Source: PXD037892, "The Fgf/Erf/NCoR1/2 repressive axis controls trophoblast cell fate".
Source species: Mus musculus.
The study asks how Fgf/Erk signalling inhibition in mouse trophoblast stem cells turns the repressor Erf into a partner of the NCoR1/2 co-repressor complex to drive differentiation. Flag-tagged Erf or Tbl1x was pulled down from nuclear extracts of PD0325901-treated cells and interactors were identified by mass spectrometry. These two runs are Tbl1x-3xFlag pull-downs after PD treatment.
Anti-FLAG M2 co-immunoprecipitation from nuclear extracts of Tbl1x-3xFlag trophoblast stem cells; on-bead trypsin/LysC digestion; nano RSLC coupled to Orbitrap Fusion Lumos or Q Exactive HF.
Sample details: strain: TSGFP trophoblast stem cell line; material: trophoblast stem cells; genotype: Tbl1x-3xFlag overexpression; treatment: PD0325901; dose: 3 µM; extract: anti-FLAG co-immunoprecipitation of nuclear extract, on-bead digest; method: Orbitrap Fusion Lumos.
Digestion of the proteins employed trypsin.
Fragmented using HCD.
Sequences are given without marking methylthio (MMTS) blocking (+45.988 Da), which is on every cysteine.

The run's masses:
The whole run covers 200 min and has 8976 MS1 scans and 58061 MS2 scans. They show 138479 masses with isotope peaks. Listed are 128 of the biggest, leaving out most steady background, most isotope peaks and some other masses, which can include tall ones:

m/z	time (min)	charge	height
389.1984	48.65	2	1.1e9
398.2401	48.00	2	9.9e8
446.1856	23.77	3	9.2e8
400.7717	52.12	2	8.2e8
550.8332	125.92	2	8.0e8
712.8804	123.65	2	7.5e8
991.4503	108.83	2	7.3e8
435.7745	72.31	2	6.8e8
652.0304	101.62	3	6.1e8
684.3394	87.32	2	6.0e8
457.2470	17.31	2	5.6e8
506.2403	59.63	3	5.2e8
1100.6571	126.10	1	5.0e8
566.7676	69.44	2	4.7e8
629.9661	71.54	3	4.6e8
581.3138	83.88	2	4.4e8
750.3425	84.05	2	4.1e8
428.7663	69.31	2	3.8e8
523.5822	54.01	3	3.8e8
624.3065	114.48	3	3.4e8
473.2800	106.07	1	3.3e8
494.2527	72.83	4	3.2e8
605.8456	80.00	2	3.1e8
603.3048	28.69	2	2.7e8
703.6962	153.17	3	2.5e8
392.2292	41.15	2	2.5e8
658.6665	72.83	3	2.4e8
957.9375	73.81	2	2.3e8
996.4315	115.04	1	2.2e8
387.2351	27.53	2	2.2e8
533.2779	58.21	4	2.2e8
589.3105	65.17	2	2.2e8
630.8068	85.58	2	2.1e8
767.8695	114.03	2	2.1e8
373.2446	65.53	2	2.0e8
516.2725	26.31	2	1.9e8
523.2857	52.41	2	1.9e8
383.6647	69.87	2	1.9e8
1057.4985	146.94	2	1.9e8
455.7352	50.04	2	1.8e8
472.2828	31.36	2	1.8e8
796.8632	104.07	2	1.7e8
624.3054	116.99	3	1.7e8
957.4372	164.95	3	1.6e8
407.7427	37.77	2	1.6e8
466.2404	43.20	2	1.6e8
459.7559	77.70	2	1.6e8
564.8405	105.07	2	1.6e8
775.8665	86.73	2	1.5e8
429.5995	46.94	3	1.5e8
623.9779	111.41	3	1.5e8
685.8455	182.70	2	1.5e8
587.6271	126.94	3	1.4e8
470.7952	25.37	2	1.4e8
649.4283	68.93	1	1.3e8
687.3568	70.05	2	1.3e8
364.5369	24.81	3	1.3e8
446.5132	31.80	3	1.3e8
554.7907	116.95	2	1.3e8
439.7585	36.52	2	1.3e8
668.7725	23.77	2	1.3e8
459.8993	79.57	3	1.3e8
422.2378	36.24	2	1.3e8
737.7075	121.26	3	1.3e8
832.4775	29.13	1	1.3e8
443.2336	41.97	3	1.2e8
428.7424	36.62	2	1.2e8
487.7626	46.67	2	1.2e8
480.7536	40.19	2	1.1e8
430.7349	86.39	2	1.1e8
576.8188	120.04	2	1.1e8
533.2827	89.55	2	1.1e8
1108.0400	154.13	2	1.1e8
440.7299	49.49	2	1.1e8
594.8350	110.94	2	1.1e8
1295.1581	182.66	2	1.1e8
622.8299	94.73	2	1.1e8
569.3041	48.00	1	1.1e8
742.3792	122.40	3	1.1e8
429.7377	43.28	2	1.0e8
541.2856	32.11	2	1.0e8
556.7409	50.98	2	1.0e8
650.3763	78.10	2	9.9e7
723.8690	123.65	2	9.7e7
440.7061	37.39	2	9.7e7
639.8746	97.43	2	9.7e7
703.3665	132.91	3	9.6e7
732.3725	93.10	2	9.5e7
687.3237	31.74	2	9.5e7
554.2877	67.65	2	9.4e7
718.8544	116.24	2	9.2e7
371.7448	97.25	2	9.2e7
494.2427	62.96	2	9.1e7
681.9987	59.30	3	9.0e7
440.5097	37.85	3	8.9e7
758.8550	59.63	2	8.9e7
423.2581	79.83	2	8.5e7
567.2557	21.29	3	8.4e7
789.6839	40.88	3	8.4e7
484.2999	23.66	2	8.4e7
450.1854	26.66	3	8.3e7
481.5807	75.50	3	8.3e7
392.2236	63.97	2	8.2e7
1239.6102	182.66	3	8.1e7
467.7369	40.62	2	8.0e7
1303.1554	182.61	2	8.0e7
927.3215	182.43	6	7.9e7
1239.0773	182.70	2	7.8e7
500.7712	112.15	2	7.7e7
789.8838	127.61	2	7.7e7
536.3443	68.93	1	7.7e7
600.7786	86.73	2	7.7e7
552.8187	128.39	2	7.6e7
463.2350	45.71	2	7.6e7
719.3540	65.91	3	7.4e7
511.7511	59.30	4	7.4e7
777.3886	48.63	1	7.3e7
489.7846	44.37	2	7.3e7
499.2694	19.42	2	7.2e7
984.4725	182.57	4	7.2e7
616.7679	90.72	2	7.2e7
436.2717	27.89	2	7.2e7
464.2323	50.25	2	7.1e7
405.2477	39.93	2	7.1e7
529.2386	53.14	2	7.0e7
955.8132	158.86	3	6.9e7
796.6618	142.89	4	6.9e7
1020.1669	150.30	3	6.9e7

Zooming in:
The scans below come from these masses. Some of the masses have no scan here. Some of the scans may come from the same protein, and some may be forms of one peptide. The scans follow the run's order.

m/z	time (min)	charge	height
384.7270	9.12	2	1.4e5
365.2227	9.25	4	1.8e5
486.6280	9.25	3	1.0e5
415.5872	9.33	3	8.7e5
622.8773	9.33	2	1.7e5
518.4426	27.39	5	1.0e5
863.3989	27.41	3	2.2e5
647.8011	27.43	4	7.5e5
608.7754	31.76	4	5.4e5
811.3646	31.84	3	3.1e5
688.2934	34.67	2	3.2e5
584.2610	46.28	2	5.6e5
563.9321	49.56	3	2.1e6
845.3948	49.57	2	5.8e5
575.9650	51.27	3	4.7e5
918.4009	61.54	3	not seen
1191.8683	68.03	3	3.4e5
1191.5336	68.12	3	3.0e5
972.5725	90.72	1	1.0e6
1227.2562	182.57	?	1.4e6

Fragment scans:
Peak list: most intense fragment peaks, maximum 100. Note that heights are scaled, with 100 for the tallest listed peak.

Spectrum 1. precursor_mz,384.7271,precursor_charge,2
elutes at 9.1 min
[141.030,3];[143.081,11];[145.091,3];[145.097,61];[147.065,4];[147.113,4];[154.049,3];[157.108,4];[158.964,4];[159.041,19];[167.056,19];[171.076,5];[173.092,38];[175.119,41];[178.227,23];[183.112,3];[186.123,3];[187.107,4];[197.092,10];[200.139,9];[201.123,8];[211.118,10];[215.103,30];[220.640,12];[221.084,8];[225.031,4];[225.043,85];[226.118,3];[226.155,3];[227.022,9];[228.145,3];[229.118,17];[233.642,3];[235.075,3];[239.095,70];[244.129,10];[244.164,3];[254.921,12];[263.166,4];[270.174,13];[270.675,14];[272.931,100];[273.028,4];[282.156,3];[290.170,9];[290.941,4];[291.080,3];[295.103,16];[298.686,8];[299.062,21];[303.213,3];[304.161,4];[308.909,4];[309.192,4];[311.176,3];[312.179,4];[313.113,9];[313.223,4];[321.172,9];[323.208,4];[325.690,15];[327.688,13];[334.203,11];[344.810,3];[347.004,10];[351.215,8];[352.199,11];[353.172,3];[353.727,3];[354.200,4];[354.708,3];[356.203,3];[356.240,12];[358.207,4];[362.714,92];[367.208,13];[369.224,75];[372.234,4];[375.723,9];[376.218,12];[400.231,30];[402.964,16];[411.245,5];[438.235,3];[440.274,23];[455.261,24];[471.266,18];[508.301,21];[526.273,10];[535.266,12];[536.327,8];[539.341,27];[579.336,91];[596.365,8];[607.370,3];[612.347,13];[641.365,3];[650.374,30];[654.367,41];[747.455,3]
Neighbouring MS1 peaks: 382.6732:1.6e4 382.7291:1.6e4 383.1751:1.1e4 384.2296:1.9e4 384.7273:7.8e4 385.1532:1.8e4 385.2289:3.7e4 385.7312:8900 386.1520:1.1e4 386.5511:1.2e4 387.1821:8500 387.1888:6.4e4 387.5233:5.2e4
Best candidate: TAARPPR (65%); anything else (35%)
Marked peaks: 145.097 is a2; 157.108 is y1-18; 173.092 is b2; 175.119 is y1; 226.118 is b3-18; 244.129 is b3; 263.166 is y4^2; 290.170 is y5-17^2; 298.686 is y5^2; 325.690 is y6-17^2; 334.203 is y6^2; 351.215 is y3-18; 352.199 is y3-17; 369.224 is y3; 372.234 is a4; 375.723 is prec-18^2; 376.218 is prec-17^2; 400.231 is b4; 508.301 is y4-17; 579.336 is y5-17; 596.365 is y5; 650.374 is y6-17

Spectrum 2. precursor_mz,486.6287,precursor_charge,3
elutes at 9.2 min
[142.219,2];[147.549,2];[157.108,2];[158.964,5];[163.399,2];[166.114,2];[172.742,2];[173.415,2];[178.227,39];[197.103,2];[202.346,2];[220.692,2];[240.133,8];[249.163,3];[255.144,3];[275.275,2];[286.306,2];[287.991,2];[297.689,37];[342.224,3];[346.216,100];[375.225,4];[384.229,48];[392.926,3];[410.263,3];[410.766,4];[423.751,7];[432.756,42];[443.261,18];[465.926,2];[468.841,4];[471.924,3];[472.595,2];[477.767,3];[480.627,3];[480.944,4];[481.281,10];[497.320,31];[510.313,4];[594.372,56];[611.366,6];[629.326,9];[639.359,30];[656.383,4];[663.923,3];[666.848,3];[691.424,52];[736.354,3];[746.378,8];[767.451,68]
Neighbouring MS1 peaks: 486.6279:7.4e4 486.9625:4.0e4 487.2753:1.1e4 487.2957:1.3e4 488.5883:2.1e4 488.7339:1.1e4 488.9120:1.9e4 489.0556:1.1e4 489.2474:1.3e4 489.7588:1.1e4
Best candidate: GRKPAEKPPPKPR (99%)
Marked peaks: 157.108 is y1-18; 197.103 is b2-17; 249.163 is y4^2; 255.144 is y2-17; 297.689 is y5^2; 342.224 is b3; 346.216 is y6^2; 375.225 is b7-18^2; 384.229 is b7^2; 410.263 is y7^2; 423.751 is b8-18^2; 432.756 is b8^2; 480.627 is prec-18^3; 481.281 is b9^2; 497.320 is y4; 510.313 is b5; 594.372 is y5; 639.359 is b6; 691.424 is y6; 767.451 is b7

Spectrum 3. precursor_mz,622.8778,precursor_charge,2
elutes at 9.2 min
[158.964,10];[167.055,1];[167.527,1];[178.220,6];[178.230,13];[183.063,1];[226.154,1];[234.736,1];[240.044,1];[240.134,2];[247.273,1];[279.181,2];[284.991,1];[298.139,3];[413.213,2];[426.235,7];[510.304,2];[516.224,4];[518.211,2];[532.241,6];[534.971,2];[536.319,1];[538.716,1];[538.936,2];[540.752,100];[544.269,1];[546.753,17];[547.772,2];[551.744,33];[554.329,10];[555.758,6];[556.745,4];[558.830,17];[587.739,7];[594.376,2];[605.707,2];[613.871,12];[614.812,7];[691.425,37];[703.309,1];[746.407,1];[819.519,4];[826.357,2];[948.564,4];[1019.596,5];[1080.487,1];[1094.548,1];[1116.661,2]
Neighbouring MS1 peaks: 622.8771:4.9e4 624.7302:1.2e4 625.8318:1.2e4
Against scan 2, the neutral mass is about 213.12 Da lighter. Recurring here: scan 2's y5 and y6. Moved by the same mass: that scan's b6 to 426.235 (b4 here), b7 to 554.329 (b5 here).
Best candidate: KPAEKPPPKPR (99%)
Marked peaks: 226.154 is b2; 279.181 is b3-18; 298.139 is int. PAE; 426.235 is b4; 510.304 is y9^2; 536.319 is b5-18; 554.329 is b5; 558.830 is y10^2; 594.376 is y5; 613.871 is prec-18^2; 691.425 is y6; 819.519 is y7; 948.564 is y8; 1019.596 is y9; 1116.661 is y10

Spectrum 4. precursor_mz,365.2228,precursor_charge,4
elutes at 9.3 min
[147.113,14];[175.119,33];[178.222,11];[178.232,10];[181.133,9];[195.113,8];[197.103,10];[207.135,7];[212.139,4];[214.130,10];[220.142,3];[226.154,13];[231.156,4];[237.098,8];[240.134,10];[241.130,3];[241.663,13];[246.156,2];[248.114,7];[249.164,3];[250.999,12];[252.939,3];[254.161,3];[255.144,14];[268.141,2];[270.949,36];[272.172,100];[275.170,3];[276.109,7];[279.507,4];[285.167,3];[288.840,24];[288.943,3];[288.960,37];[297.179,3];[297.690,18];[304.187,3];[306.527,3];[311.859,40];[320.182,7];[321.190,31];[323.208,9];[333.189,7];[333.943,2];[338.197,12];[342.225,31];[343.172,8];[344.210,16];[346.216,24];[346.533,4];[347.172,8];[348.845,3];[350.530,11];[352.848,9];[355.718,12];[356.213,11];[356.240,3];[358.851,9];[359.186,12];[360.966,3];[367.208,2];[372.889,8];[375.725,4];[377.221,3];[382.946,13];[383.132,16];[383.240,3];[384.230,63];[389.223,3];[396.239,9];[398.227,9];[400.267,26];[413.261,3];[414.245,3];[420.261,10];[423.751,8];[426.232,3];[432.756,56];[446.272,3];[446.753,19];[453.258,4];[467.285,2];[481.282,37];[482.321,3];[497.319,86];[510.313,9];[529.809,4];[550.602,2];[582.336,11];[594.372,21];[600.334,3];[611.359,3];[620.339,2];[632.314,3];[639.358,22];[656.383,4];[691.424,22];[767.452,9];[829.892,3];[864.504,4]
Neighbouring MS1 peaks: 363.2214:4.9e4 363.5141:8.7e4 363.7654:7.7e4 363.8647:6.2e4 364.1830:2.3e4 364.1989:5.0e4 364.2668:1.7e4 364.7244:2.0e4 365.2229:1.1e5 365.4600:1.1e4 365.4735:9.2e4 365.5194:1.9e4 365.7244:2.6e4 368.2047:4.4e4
Same neutral mass as scan 2, at another charge and at about the same time. Recurring here: that scan's b8^2, b9^2, y4, y4^2, y5, y5^2, y6 and y6^2.
Best candidate: GRKPAEKPPPKPR (99%)
Marked peaks: 175.119 is y1; 195.113 is int. PP; 197.103 is b2-17; 214.130 is b2; 220.142 is b4^2; 226.154 is int. KP; 249.164 is y4^2; 254.161 is y2-18; 255.144 is y2-17; 272.172 is y2; 288.840 is b8^3; 297.690 is y5^2; 320.182 is b6^2; 321.190 is b9^3; 323.208 is int. KPP; 342.225 is b3; 346.216 is y6^2; 360.966 is prec-17^4; 372.889 is y10^3; 383.240 is y3-17; 384.230 is b7^2; 396.239 is b11^3; 400.267 is y3; 420.261 is int. KPPP; 423.751 is b8-18^2; 426.232 is int. KPAE; 432.756 is b8^2; 481.282 is b9^2; 482.321 is a5; 497.319 is y4; 510.313 is b5; 529.809 is b10^2; 594.372 is y5; 611.359 is a6; 620.339 is int. PAEKPP; 639.358 is b6; 691.424 is y6; 767.452 is b7; 864.504 is b8

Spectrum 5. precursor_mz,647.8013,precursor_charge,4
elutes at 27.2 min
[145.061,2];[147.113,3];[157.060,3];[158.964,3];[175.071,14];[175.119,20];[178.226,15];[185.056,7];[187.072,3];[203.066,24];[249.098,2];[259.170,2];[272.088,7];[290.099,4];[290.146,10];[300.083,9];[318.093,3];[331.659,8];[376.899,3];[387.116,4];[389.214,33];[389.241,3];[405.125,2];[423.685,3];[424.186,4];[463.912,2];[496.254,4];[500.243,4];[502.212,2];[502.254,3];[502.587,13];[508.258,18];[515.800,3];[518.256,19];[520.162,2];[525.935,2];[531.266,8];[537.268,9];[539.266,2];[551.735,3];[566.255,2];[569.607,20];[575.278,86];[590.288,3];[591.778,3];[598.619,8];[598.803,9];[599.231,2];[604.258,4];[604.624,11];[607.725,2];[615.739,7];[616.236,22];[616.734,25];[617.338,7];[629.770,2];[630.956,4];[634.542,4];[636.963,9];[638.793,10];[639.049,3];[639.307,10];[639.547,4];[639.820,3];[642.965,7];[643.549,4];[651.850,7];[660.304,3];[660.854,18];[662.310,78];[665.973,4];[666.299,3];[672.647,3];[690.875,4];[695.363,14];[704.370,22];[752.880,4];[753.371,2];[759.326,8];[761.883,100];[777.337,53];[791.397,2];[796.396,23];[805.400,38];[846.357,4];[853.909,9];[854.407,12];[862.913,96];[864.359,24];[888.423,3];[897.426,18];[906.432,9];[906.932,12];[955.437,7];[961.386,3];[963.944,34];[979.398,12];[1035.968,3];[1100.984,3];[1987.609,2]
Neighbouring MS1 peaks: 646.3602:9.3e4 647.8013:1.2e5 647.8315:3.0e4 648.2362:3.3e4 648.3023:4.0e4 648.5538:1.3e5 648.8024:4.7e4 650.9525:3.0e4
Best candidate: RPKPERPPSTSSSDSDSDSGEVDR (99%)
Marked peaks: 145.061 is int. SG; 157.060 is int. SS-18; 175.071 is int. SS; 175.119 is y1; 185.056 is int. SD-18; 187.072 is int. GE; 203.066 is int. SD; 272.088 is int. SSD-18; 290.099 is int. SSD; 290.146 is y2; 300.083 is int. DSD-18; 318.093 is int. DSD; 331.659 is y6^2; 389.214 is y3; 405.125 is int. SDSD; 423.685 is y8-18^2; 500.243 is y4-18; 508.258 is b14^3; 518.256 is y4; 537.268 is b15^3; 575.278 is y5; 604.624 is b17^3; 617.338 is b11^2; 642.965 is b18^3; 643.549 is prec-17^4; 651.850 is b12-18^2; 660.854 is b12^2; 662.310 is y6; 695.363 is b13-18^2; 704.370 is b13^2; 752.880 is b14-18^2; 753.371 is b14-17^2; 759.326 is y7-18; 761.883 is b14^2; 777.337 is y7; 796.396 is b15-18^2; 805.400 is b15^2; 846.357 is y8-18; 853.909 is b16-18^2; 854.407 is b16-17^2; 862.913 is b16^2; 897.426 is b17-18^2; 906.432 is b17^2; 906.932 is b17^2 iso1; 955.437 is b18-17^2; 961.386 is y9-18; 963.944 is b18^2; 979.398 is y9; 1035.968 is b20^2

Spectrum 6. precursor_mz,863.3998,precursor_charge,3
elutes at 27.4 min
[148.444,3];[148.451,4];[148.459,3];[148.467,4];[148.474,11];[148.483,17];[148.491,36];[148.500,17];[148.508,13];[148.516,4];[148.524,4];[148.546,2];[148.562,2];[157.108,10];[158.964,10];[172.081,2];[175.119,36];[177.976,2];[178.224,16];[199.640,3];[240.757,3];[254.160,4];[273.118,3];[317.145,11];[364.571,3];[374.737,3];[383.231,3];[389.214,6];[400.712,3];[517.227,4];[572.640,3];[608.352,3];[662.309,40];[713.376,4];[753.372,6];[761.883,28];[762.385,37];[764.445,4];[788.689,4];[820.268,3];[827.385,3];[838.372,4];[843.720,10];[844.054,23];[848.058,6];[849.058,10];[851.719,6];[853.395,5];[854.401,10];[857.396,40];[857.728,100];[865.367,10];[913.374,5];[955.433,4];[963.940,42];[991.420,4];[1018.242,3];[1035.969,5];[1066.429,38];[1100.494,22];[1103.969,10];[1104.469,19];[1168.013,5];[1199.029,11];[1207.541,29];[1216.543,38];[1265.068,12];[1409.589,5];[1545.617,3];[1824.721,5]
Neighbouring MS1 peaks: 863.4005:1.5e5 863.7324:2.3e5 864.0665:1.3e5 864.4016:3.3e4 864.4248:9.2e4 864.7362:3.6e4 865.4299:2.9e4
Same neutral mass as scan 5, at another charge and at about the same time. The peaks in common include scan 5's b14^2, b18^2, b20^2, y1, y3 and y6.
Best candidate: RPKPERPPSTSSSDSDSDSGEVDR (90%)
Marked peaks: 157.108 is y1-18; 175.119 is y1; 254.160 is b2; 273.118 is y2-17; 389.214 is y3; 608.352 is b5; 662.309 is y6; 753.372 is b14-17^2; 761.883 is b14^2; 762.385 is b14^2 iso1; 764.445 is b6; 854.401 is b16-17^2; 857.396 is prec-18^3; 857.728 is prec-17^3; 955.433 is b18-17^2; 963.940 is b18^2; 1035.969 is b20^2; 1066.429 is y10; 1100.494 is b21^2; 1103.969 is y21^2; 1104.469 is y21^2 iso1; 1168.013 is y22^2; 1199.029 is b23-17^2; 1207.541 is b23^2; 1216.543 is y23^2; 1824.721 is y18

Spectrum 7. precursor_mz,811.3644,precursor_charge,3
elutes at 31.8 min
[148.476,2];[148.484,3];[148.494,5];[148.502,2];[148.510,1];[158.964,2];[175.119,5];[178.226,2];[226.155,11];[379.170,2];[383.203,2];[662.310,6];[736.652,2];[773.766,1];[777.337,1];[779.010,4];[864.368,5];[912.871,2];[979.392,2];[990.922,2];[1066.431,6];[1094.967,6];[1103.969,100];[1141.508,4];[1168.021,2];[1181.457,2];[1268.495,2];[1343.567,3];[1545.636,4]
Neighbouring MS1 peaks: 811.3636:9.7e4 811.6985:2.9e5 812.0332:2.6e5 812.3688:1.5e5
Relative to scan 5, this peptide measures about 156.10 Da lighter. The peaks in common include scan 5's y1, y6, y7 and y9.
Best candidate: PKPERPPSTSSSDSDSDSGEVDR (99%)
Marked peaks: 175.119 is y1; 226.155 is b2; 383.203 is int. PER; 662.310 is y6; 777.337 is y7; 779.010 is y22^3; 864.368 is y8; 912.871 is y18^2; 979.392 is y9; 990.922 is y19^2; 1066.431 is y10; 1094.967 is y21-18^2; 1103.969 is y21^2; 1168.021 is y22^2; 1181.457 is y11; 1268.495 is y12

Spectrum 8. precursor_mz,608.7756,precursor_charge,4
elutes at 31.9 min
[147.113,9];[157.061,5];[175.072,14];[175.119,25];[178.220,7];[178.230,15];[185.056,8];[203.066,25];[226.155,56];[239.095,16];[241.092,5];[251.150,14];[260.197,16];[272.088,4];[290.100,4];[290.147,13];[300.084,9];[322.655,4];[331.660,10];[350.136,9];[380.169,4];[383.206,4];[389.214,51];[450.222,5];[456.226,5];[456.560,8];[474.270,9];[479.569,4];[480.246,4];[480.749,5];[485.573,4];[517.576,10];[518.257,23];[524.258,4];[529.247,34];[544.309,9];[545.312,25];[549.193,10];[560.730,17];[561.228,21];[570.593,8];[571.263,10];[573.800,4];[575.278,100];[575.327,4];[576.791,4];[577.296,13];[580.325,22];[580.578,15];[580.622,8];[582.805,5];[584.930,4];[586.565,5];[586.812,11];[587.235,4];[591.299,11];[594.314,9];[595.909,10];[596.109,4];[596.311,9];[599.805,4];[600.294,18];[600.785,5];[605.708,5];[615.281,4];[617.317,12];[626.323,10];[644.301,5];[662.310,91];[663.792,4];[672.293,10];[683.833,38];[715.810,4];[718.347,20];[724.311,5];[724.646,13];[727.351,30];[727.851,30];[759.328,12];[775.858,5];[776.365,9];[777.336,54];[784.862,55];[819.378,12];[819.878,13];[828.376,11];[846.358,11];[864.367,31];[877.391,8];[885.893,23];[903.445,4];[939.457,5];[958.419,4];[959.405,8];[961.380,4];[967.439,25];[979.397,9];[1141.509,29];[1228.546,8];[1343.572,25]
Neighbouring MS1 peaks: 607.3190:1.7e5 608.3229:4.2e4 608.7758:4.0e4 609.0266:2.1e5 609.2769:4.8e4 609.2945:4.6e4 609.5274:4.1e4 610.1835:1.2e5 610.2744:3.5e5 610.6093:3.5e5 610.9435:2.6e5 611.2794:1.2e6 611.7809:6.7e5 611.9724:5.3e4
The same neutral mass as scan 7, at another charge and at about the same time. Recurring here: scan 7's b2, y1, y6, y7, y8 and y9.
Best candidate: PKPERPPSTSSSDSDSDSGEVDR (99%)
Marked peaks: 157.061 is int. SS-18; 175.072 is int. SS; 175.119 is y1; 185.056 is int. SD-18; 203.066 is int. SD; 226.155 is b2; 272.088 is int. SSD-18; 290.100 is int. SSD; 290.147 is y2; 322.655 is y6-18^2; 331.660 is y6^2; 380.169 is y7-18^2; 383.206 is int. PER; 389.214 is y3; 456.226 is b13^3; 456.560 is b13^3 iso1; 518.257 is y4; 573.800 is b11-18^2; 575.278 is y5; 582.805 is b11^2; 617.317 is b12-18^2; 626.323 is b12^2; 644.301 is y6-18; 662.310 is y6; 683.833 is b13^2; 718.347 is b14-18^2; 727.351 is b14^2; 727.851 is b14^2 iso1; 759.328 is y7-18; 775.858 is b15-18^2; 777.336 is y7; 784.862 is b15^2; 819.378 is b16-18^2; 819.878 is b16-18^2 iso1; 828.376 is b16^2; 846.358 is y8-18; 864.367 is y8; 885.893 is b17^2; 961.380 is y9-18; 979.397 is y9

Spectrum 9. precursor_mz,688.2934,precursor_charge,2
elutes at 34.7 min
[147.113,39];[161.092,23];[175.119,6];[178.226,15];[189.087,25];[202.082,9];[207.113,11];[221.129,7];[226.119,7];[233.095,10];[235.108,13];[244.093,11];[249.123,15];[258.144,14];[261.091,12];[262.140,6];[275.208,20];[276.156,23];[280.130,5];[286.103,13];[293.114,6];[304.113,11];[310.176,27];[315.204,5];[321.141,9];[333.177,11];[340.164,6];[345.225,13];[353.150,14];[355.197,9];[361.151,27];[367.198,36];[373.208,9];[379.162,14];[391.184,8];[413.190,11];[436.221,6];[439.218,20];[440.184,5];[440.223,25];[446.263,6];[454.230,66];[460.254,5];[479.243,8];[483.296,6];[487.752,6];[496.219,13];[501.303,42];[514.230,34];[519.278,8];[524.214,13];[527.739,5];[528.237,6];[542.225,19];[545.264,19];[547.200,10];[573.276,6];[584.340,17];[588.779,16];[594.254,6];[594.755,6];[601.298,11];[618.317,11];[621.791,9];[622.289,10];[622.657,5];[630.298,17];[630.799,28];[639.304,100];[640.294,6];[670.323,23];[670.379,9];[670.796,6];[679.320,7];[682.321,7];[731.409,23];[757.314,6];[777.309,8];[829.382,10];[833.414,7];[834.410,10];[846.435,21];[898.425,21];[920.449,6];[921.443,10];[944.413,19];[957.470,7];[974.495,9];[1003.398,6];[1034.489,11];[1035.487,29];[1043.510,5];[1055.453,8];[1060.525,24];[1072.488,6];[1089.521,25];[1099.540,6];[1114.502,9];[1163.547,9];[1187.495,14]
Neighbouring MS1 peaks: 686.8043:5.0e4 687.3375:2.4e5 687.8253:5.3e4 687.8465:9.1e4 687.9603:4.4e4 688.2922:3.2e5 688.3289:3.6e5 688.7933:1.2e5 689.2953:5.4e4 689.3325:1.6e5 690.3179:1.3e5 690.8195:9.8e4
Best candidate: TSDQDFT[+79.9663]PEKK (99%)
Marked peaks: 147.113 is y1; 161.092 is a2; 189.087 is b2; 275.208 is y2; 286.103 is b3-18; 304.113 is b3; 355.197 is int. PEK; 483.296 is y4-18; 487.752 is y8-98^2; 501.303 is y4; 527.739 is y8-18^2; 528.237 is y8-18^2 iso1; 545.264 is y9-98^2; 547.200 is b5; 584.340 is y5-98; 588.779 is y10-98^2; 594.254 is y9^2; 594.755 is y9^2 iso1; 639.304 is prec-98^2; 682.321 is y5; 731.409 is y6-98; 777.309 is b7-98; 829.382 is y6; 846.435 is y7-98; 944.413 is y7; 974.495 is y8-98; 1003.398 is b9-98; 1055.453 is y8-17; 1089.521 is y9-98; 1187.495 is y9

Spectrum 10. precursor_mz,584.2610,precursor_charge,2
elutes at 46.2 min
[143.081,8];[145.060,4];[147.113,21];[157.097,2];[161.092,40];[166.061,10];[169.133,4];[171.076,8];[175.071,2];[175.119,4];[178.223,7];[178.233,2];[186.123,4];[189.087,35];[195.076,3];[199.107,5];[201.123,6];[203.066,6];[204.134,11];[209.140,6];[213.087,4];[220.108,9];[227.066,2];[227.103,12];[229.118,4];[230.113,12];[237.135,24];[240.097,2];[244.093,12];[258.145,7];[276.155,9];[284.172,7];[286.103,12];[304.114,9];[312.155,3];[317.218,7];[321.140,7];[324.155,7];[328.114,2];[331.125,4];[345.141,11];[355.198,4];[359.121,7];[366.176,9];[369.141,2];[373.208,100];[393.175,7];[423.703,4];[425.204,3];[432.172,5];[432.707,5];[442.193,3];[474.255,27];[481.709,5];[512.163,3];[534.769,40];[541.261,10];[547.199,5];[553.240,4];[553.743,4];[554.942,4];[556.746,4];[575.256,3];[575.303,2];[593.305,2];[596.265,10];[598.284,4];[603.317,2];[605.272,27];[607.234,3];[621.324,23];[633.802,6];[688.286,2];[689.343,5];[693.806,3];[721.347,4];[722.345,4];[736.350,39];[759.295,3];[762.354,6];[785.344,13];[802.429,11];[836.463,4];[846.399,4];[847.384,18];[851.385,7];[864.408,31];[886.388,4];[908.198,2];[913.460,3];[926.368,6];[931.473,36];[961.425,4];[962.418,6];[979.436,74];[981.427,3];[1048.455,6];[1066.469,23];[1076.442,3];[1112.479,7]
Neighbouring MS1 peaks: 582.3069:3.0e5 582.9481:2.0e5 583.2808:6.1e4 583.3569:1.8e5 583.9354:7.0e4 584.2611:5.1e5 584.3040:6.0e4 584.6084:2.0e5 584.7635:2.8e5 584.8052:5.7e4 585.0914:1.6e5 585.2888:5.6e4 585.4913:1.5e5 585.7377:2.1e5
Against scan 9, the neutral mass is about 208.06 Da lighter. Shared peaks include that scan's b2, b3, b5 and y1. Moved by the same mass: that scan's y5 to 474.255 (y4 here), y6 to 621.324 (y5 here), y7 to 736.350 (y6 here), y9 to 979.436 (y8 here).
Best candidate: TSDQDFTPEK (99%)
Marked peaks: 147.113 is y1; 161.092 is a2; 171.076 is b2-18; 175.071 is int. SD-28; 189.087 is b2; 199.107 is int. TP; 203.066 is int. SD; 227.103 is int. PE; 244.093 is int. DQ; 258.145 is y2-18; 276.155 is y2; 286.103 is b3-18; 304.114 is b3; 331.125 is int. SDQ; 355.198 is y3-18; 359.121 is int. DQD; 373.208 is y3; 423.703 is y7-18^2; 432.172 is b4; 432.707 is y7^2; 474.255 is y4; 481.709 is y8-17^2; 547.199 is b5; 575.256 is prec-18^2; 603.317 is y5-18; 621.324 is y5; 736.350 is y6; 846.399 is y7-18; 847.384 is y7-17; 864.408 is y7; 961.425 is y8-18; 962.418 is y8-17; 979.436 is y8; 1048.455 is y9-18; 1066.469 is y9

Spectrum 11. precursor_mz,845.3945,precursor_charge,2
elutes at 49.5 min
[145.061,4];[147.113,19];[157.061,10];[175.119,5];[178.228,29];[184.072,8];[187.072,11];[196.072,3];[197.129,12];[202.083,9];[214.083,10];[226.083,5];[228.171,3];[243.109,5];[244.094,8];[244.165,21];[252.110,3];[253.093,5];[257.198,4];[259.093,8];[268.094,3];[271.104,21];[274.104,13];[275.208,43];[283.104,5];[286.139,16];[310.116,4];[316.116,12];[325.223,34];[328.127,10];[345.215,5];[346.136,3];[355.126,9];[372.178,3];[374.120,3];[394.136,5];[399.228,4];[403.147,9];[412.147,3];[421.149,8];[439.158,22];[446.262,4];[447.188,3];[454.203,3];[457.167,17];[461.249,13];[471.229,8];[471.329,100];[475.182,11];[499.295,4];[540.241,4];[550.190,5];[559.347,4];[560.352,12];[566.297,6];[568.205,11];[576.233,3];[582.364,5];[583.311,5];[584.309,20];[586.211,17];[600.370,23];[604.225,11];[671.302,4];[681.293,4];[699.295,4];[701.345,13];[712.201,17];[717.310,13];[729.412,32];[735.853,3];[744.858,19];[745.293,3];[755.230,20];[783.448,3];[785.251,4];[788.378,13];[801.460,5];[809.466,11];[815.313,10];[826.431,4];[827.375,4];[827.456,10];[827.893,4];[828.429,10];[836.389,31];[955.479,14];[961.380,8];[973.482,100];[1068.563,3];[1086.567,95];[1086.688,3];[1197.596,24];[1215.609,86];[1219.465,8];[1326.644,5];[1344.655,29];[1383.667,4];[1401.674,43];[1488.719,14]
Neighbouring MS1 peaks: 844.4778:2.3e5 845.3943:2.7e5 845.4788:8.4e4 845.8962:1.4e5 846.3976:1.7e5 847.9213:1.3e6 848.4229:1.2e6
Best candidate: GGSSGEELEDEEPVKK (99%)
Marked peaks: 145.061 is int. GS; 147.113 is y1; 184.072 is b3-18; 187.072 is int. GE; 197.129 is int. PV; 202.083 is b3; 228.171 is int. VK; 257.198 is y2-18; 259.093 is int. EE; 271.104 is b4-18; 274.104 is int. SGE; 275.208 is y2; 316.116 is int. GEE; 325.223 is int. PVK; 328.127 is b5-18; 346.136 is b5; 372.178 is int. EEL; 374.120 is int. EDE; 403.147 is int. SGEE; 447.188 is a6; 457.167 is b6-18; 471.329 is y4; 475.182 is b6; 582.364 is y5-18; 586.211 is b7-18; 600.370 is y5; 604.225 is b7; 699.295 is b8-18; 701.345 is y12^2; 717.310 is b8; 729.412 is y6; 735.853 is y13-18^2; 744.858 is y13^2; 788.378 is y14^2; 826.431 is y7-18; 836.389 is prec-18^2; 955.479 is y8-18; 961.380 is b10; 973.482 is y8; 1068.563 is y9-18; 1086.567 is y9; 1197.596 is y10-18; 1215.609 is y10; 1219.465 is b12; 1326.644 is y11-18; 1344.655 is y11; 1383.667 is y12-18; 1401.674 is y12; 1488.719 is y13

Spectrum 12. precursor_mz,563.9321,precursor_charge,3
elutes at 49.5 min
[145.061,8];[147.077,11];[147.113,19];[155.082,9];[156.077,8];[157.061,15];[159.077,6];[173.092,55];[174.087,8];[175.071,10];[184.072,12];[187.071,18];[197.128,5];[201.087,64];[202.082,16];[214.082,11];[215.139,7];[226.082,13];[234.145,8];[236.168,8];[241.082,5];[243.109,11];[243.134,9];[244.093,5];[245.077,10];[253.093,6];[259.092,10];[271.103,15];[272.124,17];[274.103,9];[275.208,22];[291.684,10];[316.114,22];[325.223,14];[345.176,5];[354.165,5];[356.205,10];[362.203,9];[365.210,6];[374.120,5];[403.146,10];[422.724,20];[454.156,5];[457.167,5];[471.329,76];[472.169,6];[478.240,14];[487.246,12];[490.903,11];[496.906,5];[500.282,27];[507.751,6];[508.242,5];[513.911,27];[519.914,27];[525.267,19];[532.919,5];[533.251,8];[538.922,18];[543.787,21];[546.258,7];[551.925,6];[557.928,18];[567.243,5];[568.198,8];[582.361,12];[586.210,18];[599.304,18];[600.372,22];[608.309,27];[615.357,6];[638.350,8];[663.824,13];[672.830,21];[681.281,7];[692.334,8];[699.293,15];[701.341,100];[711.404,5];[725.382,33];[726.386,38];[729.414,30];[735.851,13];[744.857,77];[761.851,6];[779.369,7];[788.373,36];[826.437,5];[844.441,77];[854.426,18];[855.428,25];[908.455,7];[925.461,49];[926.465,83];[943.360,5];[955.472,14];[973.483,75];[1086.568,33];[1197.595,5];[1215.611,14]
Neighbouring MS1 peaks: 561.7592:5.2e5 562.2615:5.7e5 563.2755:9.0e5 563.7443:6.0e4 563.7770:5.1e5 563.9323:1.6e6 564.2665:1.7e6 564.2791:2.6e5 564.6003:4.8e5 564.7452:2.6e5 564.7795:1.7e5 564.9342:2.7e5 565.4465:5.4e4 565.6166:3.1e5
The same neutral mass as scan 11, at another charge and at about the same time. Shared peaks include scan 11's y5, y6, y8, y9, y10, y12^2, y13^2 and y14^2.
Best candidate: GGSSGEELEDEEPVKK (99%)
Marked peaks: 145.061 is int. GS; 147.077 is int. SS-28; 147.113 is y1; 157.061 is int. SS-18; 159.077 is int. GE-28; 174.087 is a3; 175.071 is int. SS; 184.072 is b3-18; 187.071 is int. GE; 197.128 is int. PV; 202.082 is b3; 215.139 is int. EL-28; 236.168 is y4^2; 241.082 is int. EE-18; 243.134 is int. EL; 245.077 is int. ED; 259.092 is int. EE; 271.103 is b4-18; 274.103 is int. SGE; 275.208 is y2; 291.684 is y5-18^2; 316.114 is int. GEE; 325.223 is int. PVK; 356.205 is y6-18^2; 365.210 is y6^2; 374.120 is int. EDE; 403.146 is int. SGEE; 422.724 is y7^2; 457.167 is b6-18; 471.329 is y4; 478.240 is y8-18^2; 487.246 is y8^2; 496.906 is y13^3; 543.787 is y9^2; 557.928 is prec-18^3; 582.361 is y5-18; 586.210 is b7-18; 599.304 is y10-18^2; 600.372 is y5; 608.309 is y10^2; 663.824 is y11-18^2; 672.830 is y11^2; 692.334 is y12-18^2; 699.293 is b8-18; 701.341 is y12^2; 711.404 is y6-18; 729.414 is y6; 735.851 is y13-18^2; 744.857 is y13^2; 779.369 is y14-18^2; 788.373 is y14^2; 826.437 is y7-18; 844.441 is y7; 943.360 is b10-18; 955.472 is y8-18; 973.483 is y8; 1086.568 is y9; 1197.595 is y10-18; 1215.611 is y10
Probably mixed in: AEAESLYQSK [z=2] - 201.087 is b2; 234.145 is y2; 272.124 is b3; 362.203 is y3; 525.267 is y4; 638.350 is y5; 725.382 is y6; 854.426 is y7; 925.461 is y8

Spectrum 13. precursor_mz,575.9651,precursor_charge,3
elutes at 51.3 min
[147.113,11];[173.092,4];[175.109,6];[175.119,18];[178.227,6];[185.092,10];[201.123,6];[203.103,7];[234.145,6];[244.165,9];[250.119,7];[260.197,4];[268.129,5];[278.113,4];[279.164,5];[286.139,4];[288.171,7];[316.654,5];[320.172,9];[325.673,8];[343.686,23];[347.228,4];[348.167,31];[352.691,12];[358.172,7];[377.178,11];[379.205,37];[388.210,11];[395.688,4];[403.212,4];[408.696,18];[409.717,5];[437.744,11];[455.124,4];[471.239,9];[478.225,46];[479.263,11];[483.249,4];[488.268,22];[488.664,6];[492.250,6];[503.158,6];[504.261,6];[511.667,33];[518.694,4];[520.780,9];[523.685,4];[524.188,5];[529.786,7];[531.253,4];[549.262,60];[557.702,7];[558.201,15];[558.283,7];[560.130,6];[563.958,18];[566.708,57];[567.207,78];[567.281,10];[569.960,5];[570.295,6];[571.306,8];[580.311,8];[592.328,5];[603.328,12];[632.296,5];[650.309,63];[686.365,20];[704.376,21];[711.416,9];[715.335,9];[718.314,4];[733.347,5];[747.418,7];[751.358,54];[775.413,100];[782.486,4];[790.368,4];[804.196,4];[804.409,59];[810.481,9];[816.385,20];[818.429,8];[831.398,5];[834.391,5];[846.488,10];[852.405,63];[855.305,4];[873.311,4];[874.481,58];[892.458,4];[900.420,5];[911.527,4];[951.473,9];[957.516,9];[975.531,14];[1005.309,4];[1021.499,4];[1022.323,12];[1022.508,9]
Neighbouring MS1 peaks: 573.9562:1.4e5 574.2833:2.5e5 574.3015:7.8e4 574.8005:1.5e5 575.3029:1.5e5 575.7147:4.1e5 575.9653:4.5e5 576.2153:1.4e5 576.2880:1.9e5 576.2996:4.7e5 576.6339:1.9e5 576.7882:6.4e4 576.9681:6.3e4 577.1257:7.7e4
Best candidate: RVM[+15.9949]TVTAVTTTATSDR (99%)
Marked peaks: 173.092 is int. TA; 175.109 is int. TT-28; 175.119 is y1; 185.092 is int. TT-18; 201.123 is int. TV; 203.103 is int. TT; 316.654 is y6-18^2; 343.686 is b6-18^2; 352.691 is b6^2; 377.178 is y3; 379.205 is b7-18^2; 388.210 is b7^2; 403.212 is b3; 437.744 is b8^2; 478.225 is y4; 479.263 is b9-18^2; 488.268 is b9^2; 504.261 is b4; 529.786 is b10-18^2; 531.253 is y5-18; 549.262 is y5; 569.960 is prec-18^3; 570.295 is prec-17^3; 580.311 is b11-18^2; 603.328 is b5; 632.296 is y6-18; 650.309 is y6; 686.365 is b6-18; 704.376 is b6; 711.416 is b7-64; 733.347 is y7-18; 747.418 is a7; 751.358 is y7; 775.413 is b7; 810.481 is b8-64; 834.391 is y8-18; 846.488 is a8; 852.405 is y8; 874.481 is b8; 911.527 is b9-64; 951.473 is y9; 957.516 is b9-18; 975.531 is b9; 1022.508 is y10

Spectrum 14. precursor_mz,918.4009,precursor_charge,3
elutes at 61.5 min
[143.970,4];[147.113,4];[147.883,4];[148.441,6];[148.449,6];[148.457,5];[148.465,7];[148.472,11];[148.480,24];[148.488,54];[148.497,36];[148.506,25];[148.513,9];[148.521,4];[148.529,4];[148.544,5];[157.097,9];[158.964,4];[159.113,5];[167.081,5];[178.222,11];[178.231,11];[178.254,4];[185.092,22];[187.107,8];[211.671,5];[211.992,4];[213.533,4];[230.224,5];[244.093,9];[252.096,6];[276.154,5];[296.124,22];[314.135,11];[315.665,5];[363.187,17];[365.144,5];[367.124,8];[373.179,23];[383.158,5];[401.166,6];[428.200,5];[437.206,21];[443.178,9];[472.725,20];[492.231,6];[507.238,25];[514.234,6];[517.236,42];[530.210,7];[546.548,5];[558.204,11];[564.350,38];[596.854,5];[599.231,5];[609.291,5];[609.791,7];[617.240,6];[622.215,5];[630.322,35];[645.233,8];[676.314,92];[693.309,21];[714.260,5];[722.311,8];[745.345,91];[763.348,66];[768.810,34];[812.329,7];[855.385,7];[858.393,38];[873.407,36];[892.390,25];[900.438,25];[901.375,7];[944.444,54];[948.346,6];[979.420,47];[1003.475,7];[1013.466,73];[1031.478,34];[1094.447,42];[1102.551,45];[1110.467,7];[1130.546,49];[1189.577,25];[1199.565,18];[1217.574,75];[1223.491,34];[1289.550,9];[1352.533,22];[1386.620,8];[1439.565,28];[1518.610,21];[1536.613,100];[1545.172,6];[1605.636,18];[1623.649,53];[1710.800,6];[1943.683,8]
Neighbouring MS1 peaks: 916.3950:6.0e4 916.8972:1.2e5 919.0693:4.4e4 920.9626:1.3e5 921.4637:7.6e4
Best candidate: RASSDLDQASVSPSEEDSESPSESEK (99%)
Marked peaks: 147.113 is y1; 157.097 is int. SP-28; 159.113 is int. SV-28; 167.081 is int. SP-18; 185.092 is int. SP; 187.107 is int. SV; 244.093 is int. DQ; 276.154 is y2; 296.124 is int. PSE-18; 314.135 is int. PSE; 315.665 is b6^2; 363.187 is y3; 373.179 is b7^2; 401.166 is int. SPSE; 428.200 is b8-18^2; 437.206 is b8^2; 443.178 is int. PSEE; 472.725 is b9^2; 492.231 is y4; 507.238 is b10-18^2; 517.236 is b5; 530.210 is int. PSESE; 558.204 is int. PSEED; 609.291 is b12^2; 609.791 is b12^2 iso1; 630.322 is b6; 645.233 is int. PSEEDS; 676.314 is y6; 745.345 is b7; 763.348 is y7; 768.810 is y14^2; 812.329 is y15^2; 873.407 is b8; 892.390 is y8; 944.444 is b9; 979.420 is y9; 1003.475 is a10; 1013.466 is b10-18; 1031.478 is b10; 1094.447 is y10; 1102.551 is a11; 1110.467 is y21-17^2; 1130.546 is b11; 1189.577 is a12; 1199.565 is b12-18; 1217.574 is b12; 1223.491 is y11; 1352.533 is y12; 1439.565 is y13; 1518.610 is y14-18; 1536.613 is y14; 1605.636 is y15-18; 1623.649 is y15

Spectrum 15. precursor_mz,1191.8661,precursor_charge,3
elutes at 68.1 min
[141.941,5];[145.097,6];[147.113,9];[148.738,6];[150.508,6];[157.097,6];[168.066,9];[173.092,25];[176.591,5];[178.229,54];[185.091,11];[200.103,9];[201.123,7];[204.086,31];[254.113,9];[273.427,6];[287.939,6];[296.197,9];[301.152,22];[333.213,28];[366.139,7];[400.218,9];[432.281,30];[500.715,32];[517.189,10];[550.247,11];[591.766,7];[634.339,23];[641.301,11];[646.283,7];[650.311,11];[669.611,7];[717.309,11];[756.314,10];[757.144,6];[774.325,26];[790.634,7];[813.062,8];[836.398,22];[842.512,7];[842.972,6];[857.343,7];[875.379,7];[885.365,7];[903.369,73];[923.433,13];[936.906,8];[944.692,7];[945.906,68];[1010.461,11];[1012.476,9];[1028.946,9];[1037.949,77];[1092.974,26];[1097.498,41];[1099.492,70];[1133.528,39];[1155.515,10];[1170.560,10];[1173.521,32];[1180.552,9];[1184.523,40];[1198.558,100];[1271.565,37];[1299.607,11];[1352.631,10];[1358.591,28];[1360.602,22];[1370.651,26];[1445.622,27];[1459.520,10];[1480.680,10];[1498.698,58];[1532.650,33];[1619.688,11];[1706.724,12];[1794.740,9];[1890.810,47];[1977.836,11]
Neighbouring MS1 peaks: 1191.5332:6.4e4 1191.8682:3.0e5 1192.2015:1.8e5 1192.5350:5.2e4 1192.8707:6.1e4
Best candidate: ADSDGAKEEPVVTAQPSPSSSSSSSSSSSSDSDVSVK isolated at M+1 (99%)
Marked peaks: 145.097 is int. TA-28; 147.113 is y1; 157.097 is int. PS-28; 173.092 is int. TA; 185.091 is int. PS; 200.103 is int. AQ; 201.123 is int. VT; 296.197 is int. PVV; 301.152 is int. TAQ; 333.213 is y3; 400.218 is int. VTAQ; 432.281 is y4; 500.715 is b10^2; 517.189 is b6; 550.247 is b11^2; 634.339 is y6; 641.301 is b13-18^2; 650.311 is b13^2; 756.314 is b8-18; 774.325 is b8; 836.398 is y8; 875.379 is a9; 885.365 is b9-18; 903.369 is b9; 923.433 is y9; 936.906 is y20-18^2; 945.906 is y20^2; 1010.461 is y10; 1028.946 is y22-18^2; 1037.949 is y22^2; 1092.974 is y23-18^2; 1097.498 is y11; 1099.492 is b11; 1170.560 is a12; 1180.552 is b12-18; 1184.523 is y12; 1198.558 is b12; 1271.565 is y13; 1299.607 is b13; 1352.631 is b14-18; 1358.591 is y14; 1370.651 is b14; 1445.622 is y15; 1480.680 is b15-18; 1498.698 is b15; 1532.650 is y16; 1619.688 is y17; 1706.724 is y18; 1890.810 is y20; 1977.836 is y21

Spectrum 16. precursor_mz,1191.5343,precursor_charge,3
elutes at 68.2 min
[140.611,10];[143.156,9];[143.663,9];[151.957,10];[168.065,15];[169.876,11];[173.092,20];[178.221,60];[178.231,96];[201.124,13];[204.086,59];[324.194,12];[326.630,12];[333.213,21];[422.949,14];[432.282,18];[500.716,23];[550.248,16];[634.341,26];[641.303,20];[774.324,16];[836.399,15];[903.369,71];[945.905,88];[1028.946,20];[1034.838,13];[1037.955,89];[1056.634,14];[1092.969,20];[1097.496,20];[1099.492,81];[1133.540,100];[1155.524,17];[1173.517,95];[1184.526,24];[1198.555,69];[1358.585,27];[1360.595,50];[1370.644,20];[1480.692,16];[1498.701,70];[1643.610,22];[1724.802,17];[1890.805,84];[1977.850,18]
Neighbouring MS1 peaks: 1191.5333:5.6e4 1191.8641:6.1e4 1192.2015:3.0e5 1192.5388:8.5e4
Best candidate: ADSDGAKEEPVVTAQPSPSSSSSSSSSSSSDSDVSVK (90%)
Marked peaks: 173.092 is int. TA; 201.124 is int. VT; 333.213 is y3; 432.282 is y4; 500.716 is b10^2; 550.248 is b11^2; 634.341 is y6; 641.303 is b13-18^2; 774.324 is b8; 836.399 is y8; 903.369 is b9; 945.905 is y20^2; 1028.946 is y22-18^2; 1037.955 is y22^2; 1092.969 is y23-18^2; 1097.496 is y11; 1099.492 is b11; 1184.526 is y12; 1198.555 is b12; 1358.585 is y14; 1360.595 is b29-17^2; 1370.644 is b14; 1480.692 is b15-18; 1498.701 is b15; 1890.805 is y20; 1977.850 is y21

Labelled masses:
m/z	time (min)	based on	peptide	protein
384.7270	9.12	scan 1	TAARPPR (uncertain)	Hdgfl2, if the peptide is right
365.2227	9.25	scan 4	GRKPAEKPPPKPR	Hdgfl2
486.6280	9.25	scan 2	GRKPAEKPPPKPR	Hdgfl2
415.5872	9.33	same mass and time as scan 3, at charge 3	KPAEKPPPKPR	Hdgfl2
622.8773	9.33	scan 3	KPAEKPPPKPR	Hdgfl2
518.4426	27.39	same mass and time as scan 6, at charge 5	RPKPERPPSTSSSDSDSDSGEVDR	Hdgfl2
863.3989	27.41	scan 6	RPKPERPPSTSSSDSDSDSGEVDR	Hdgfl2
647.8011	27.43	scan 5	RPKPERPPSTSSSDSDSDSGEVDR	Hdgfl2
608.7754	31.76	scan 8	PKPERPPSTSSSDSDSDSGEVDR	Hdgfl2
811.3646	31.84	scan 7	PKPERPPSTSSSDSDSDSGEVDR	Hdgfl2
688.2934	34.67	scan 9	TSDQDFT[+79.9663]PEKK	Hdgfl2
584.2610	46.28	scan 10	TSDQDFTPEK	Hdgfl2
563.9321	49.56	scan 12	GGSSGEELEDEEPVKK	Hdgfl2
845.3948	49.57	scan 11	GGSSGEELEDEEPVKK	Hdgfl2
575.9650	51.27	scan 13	RVM[+15.9949]TVTAVTTTATSDR	Hdgfl2
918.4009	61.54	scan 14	RASSDLDQASVSPSEEDSESPSESEK	Hdgfl2
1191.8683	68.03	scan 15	ADSDGAKEEPVVTAQPSPSSSSSSSSSSSSDSDVSVK isolated at M+1	Hdgfl2
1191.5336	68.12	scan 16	ADSDGAKEEPVVTAQPSPSSSSSSSSSSSSDSDVSVK	Hdgfl2
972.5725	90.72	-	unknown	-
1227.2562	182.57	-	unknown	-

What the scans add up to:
- Scans 2, 3, 4, 5, 6, 7, 8, 9, 10, 11, 12, 13, 14, 15 and 16: 10 peptides of Hepatoma-derived growth factor-related protein 2 (Hdgfl2, Q3UMU9). These scans cover residues 124-139, 172-208, 237-273, 278-290, 293-316 and 364-379 of its 669 residues. Scan 1 may belong here too.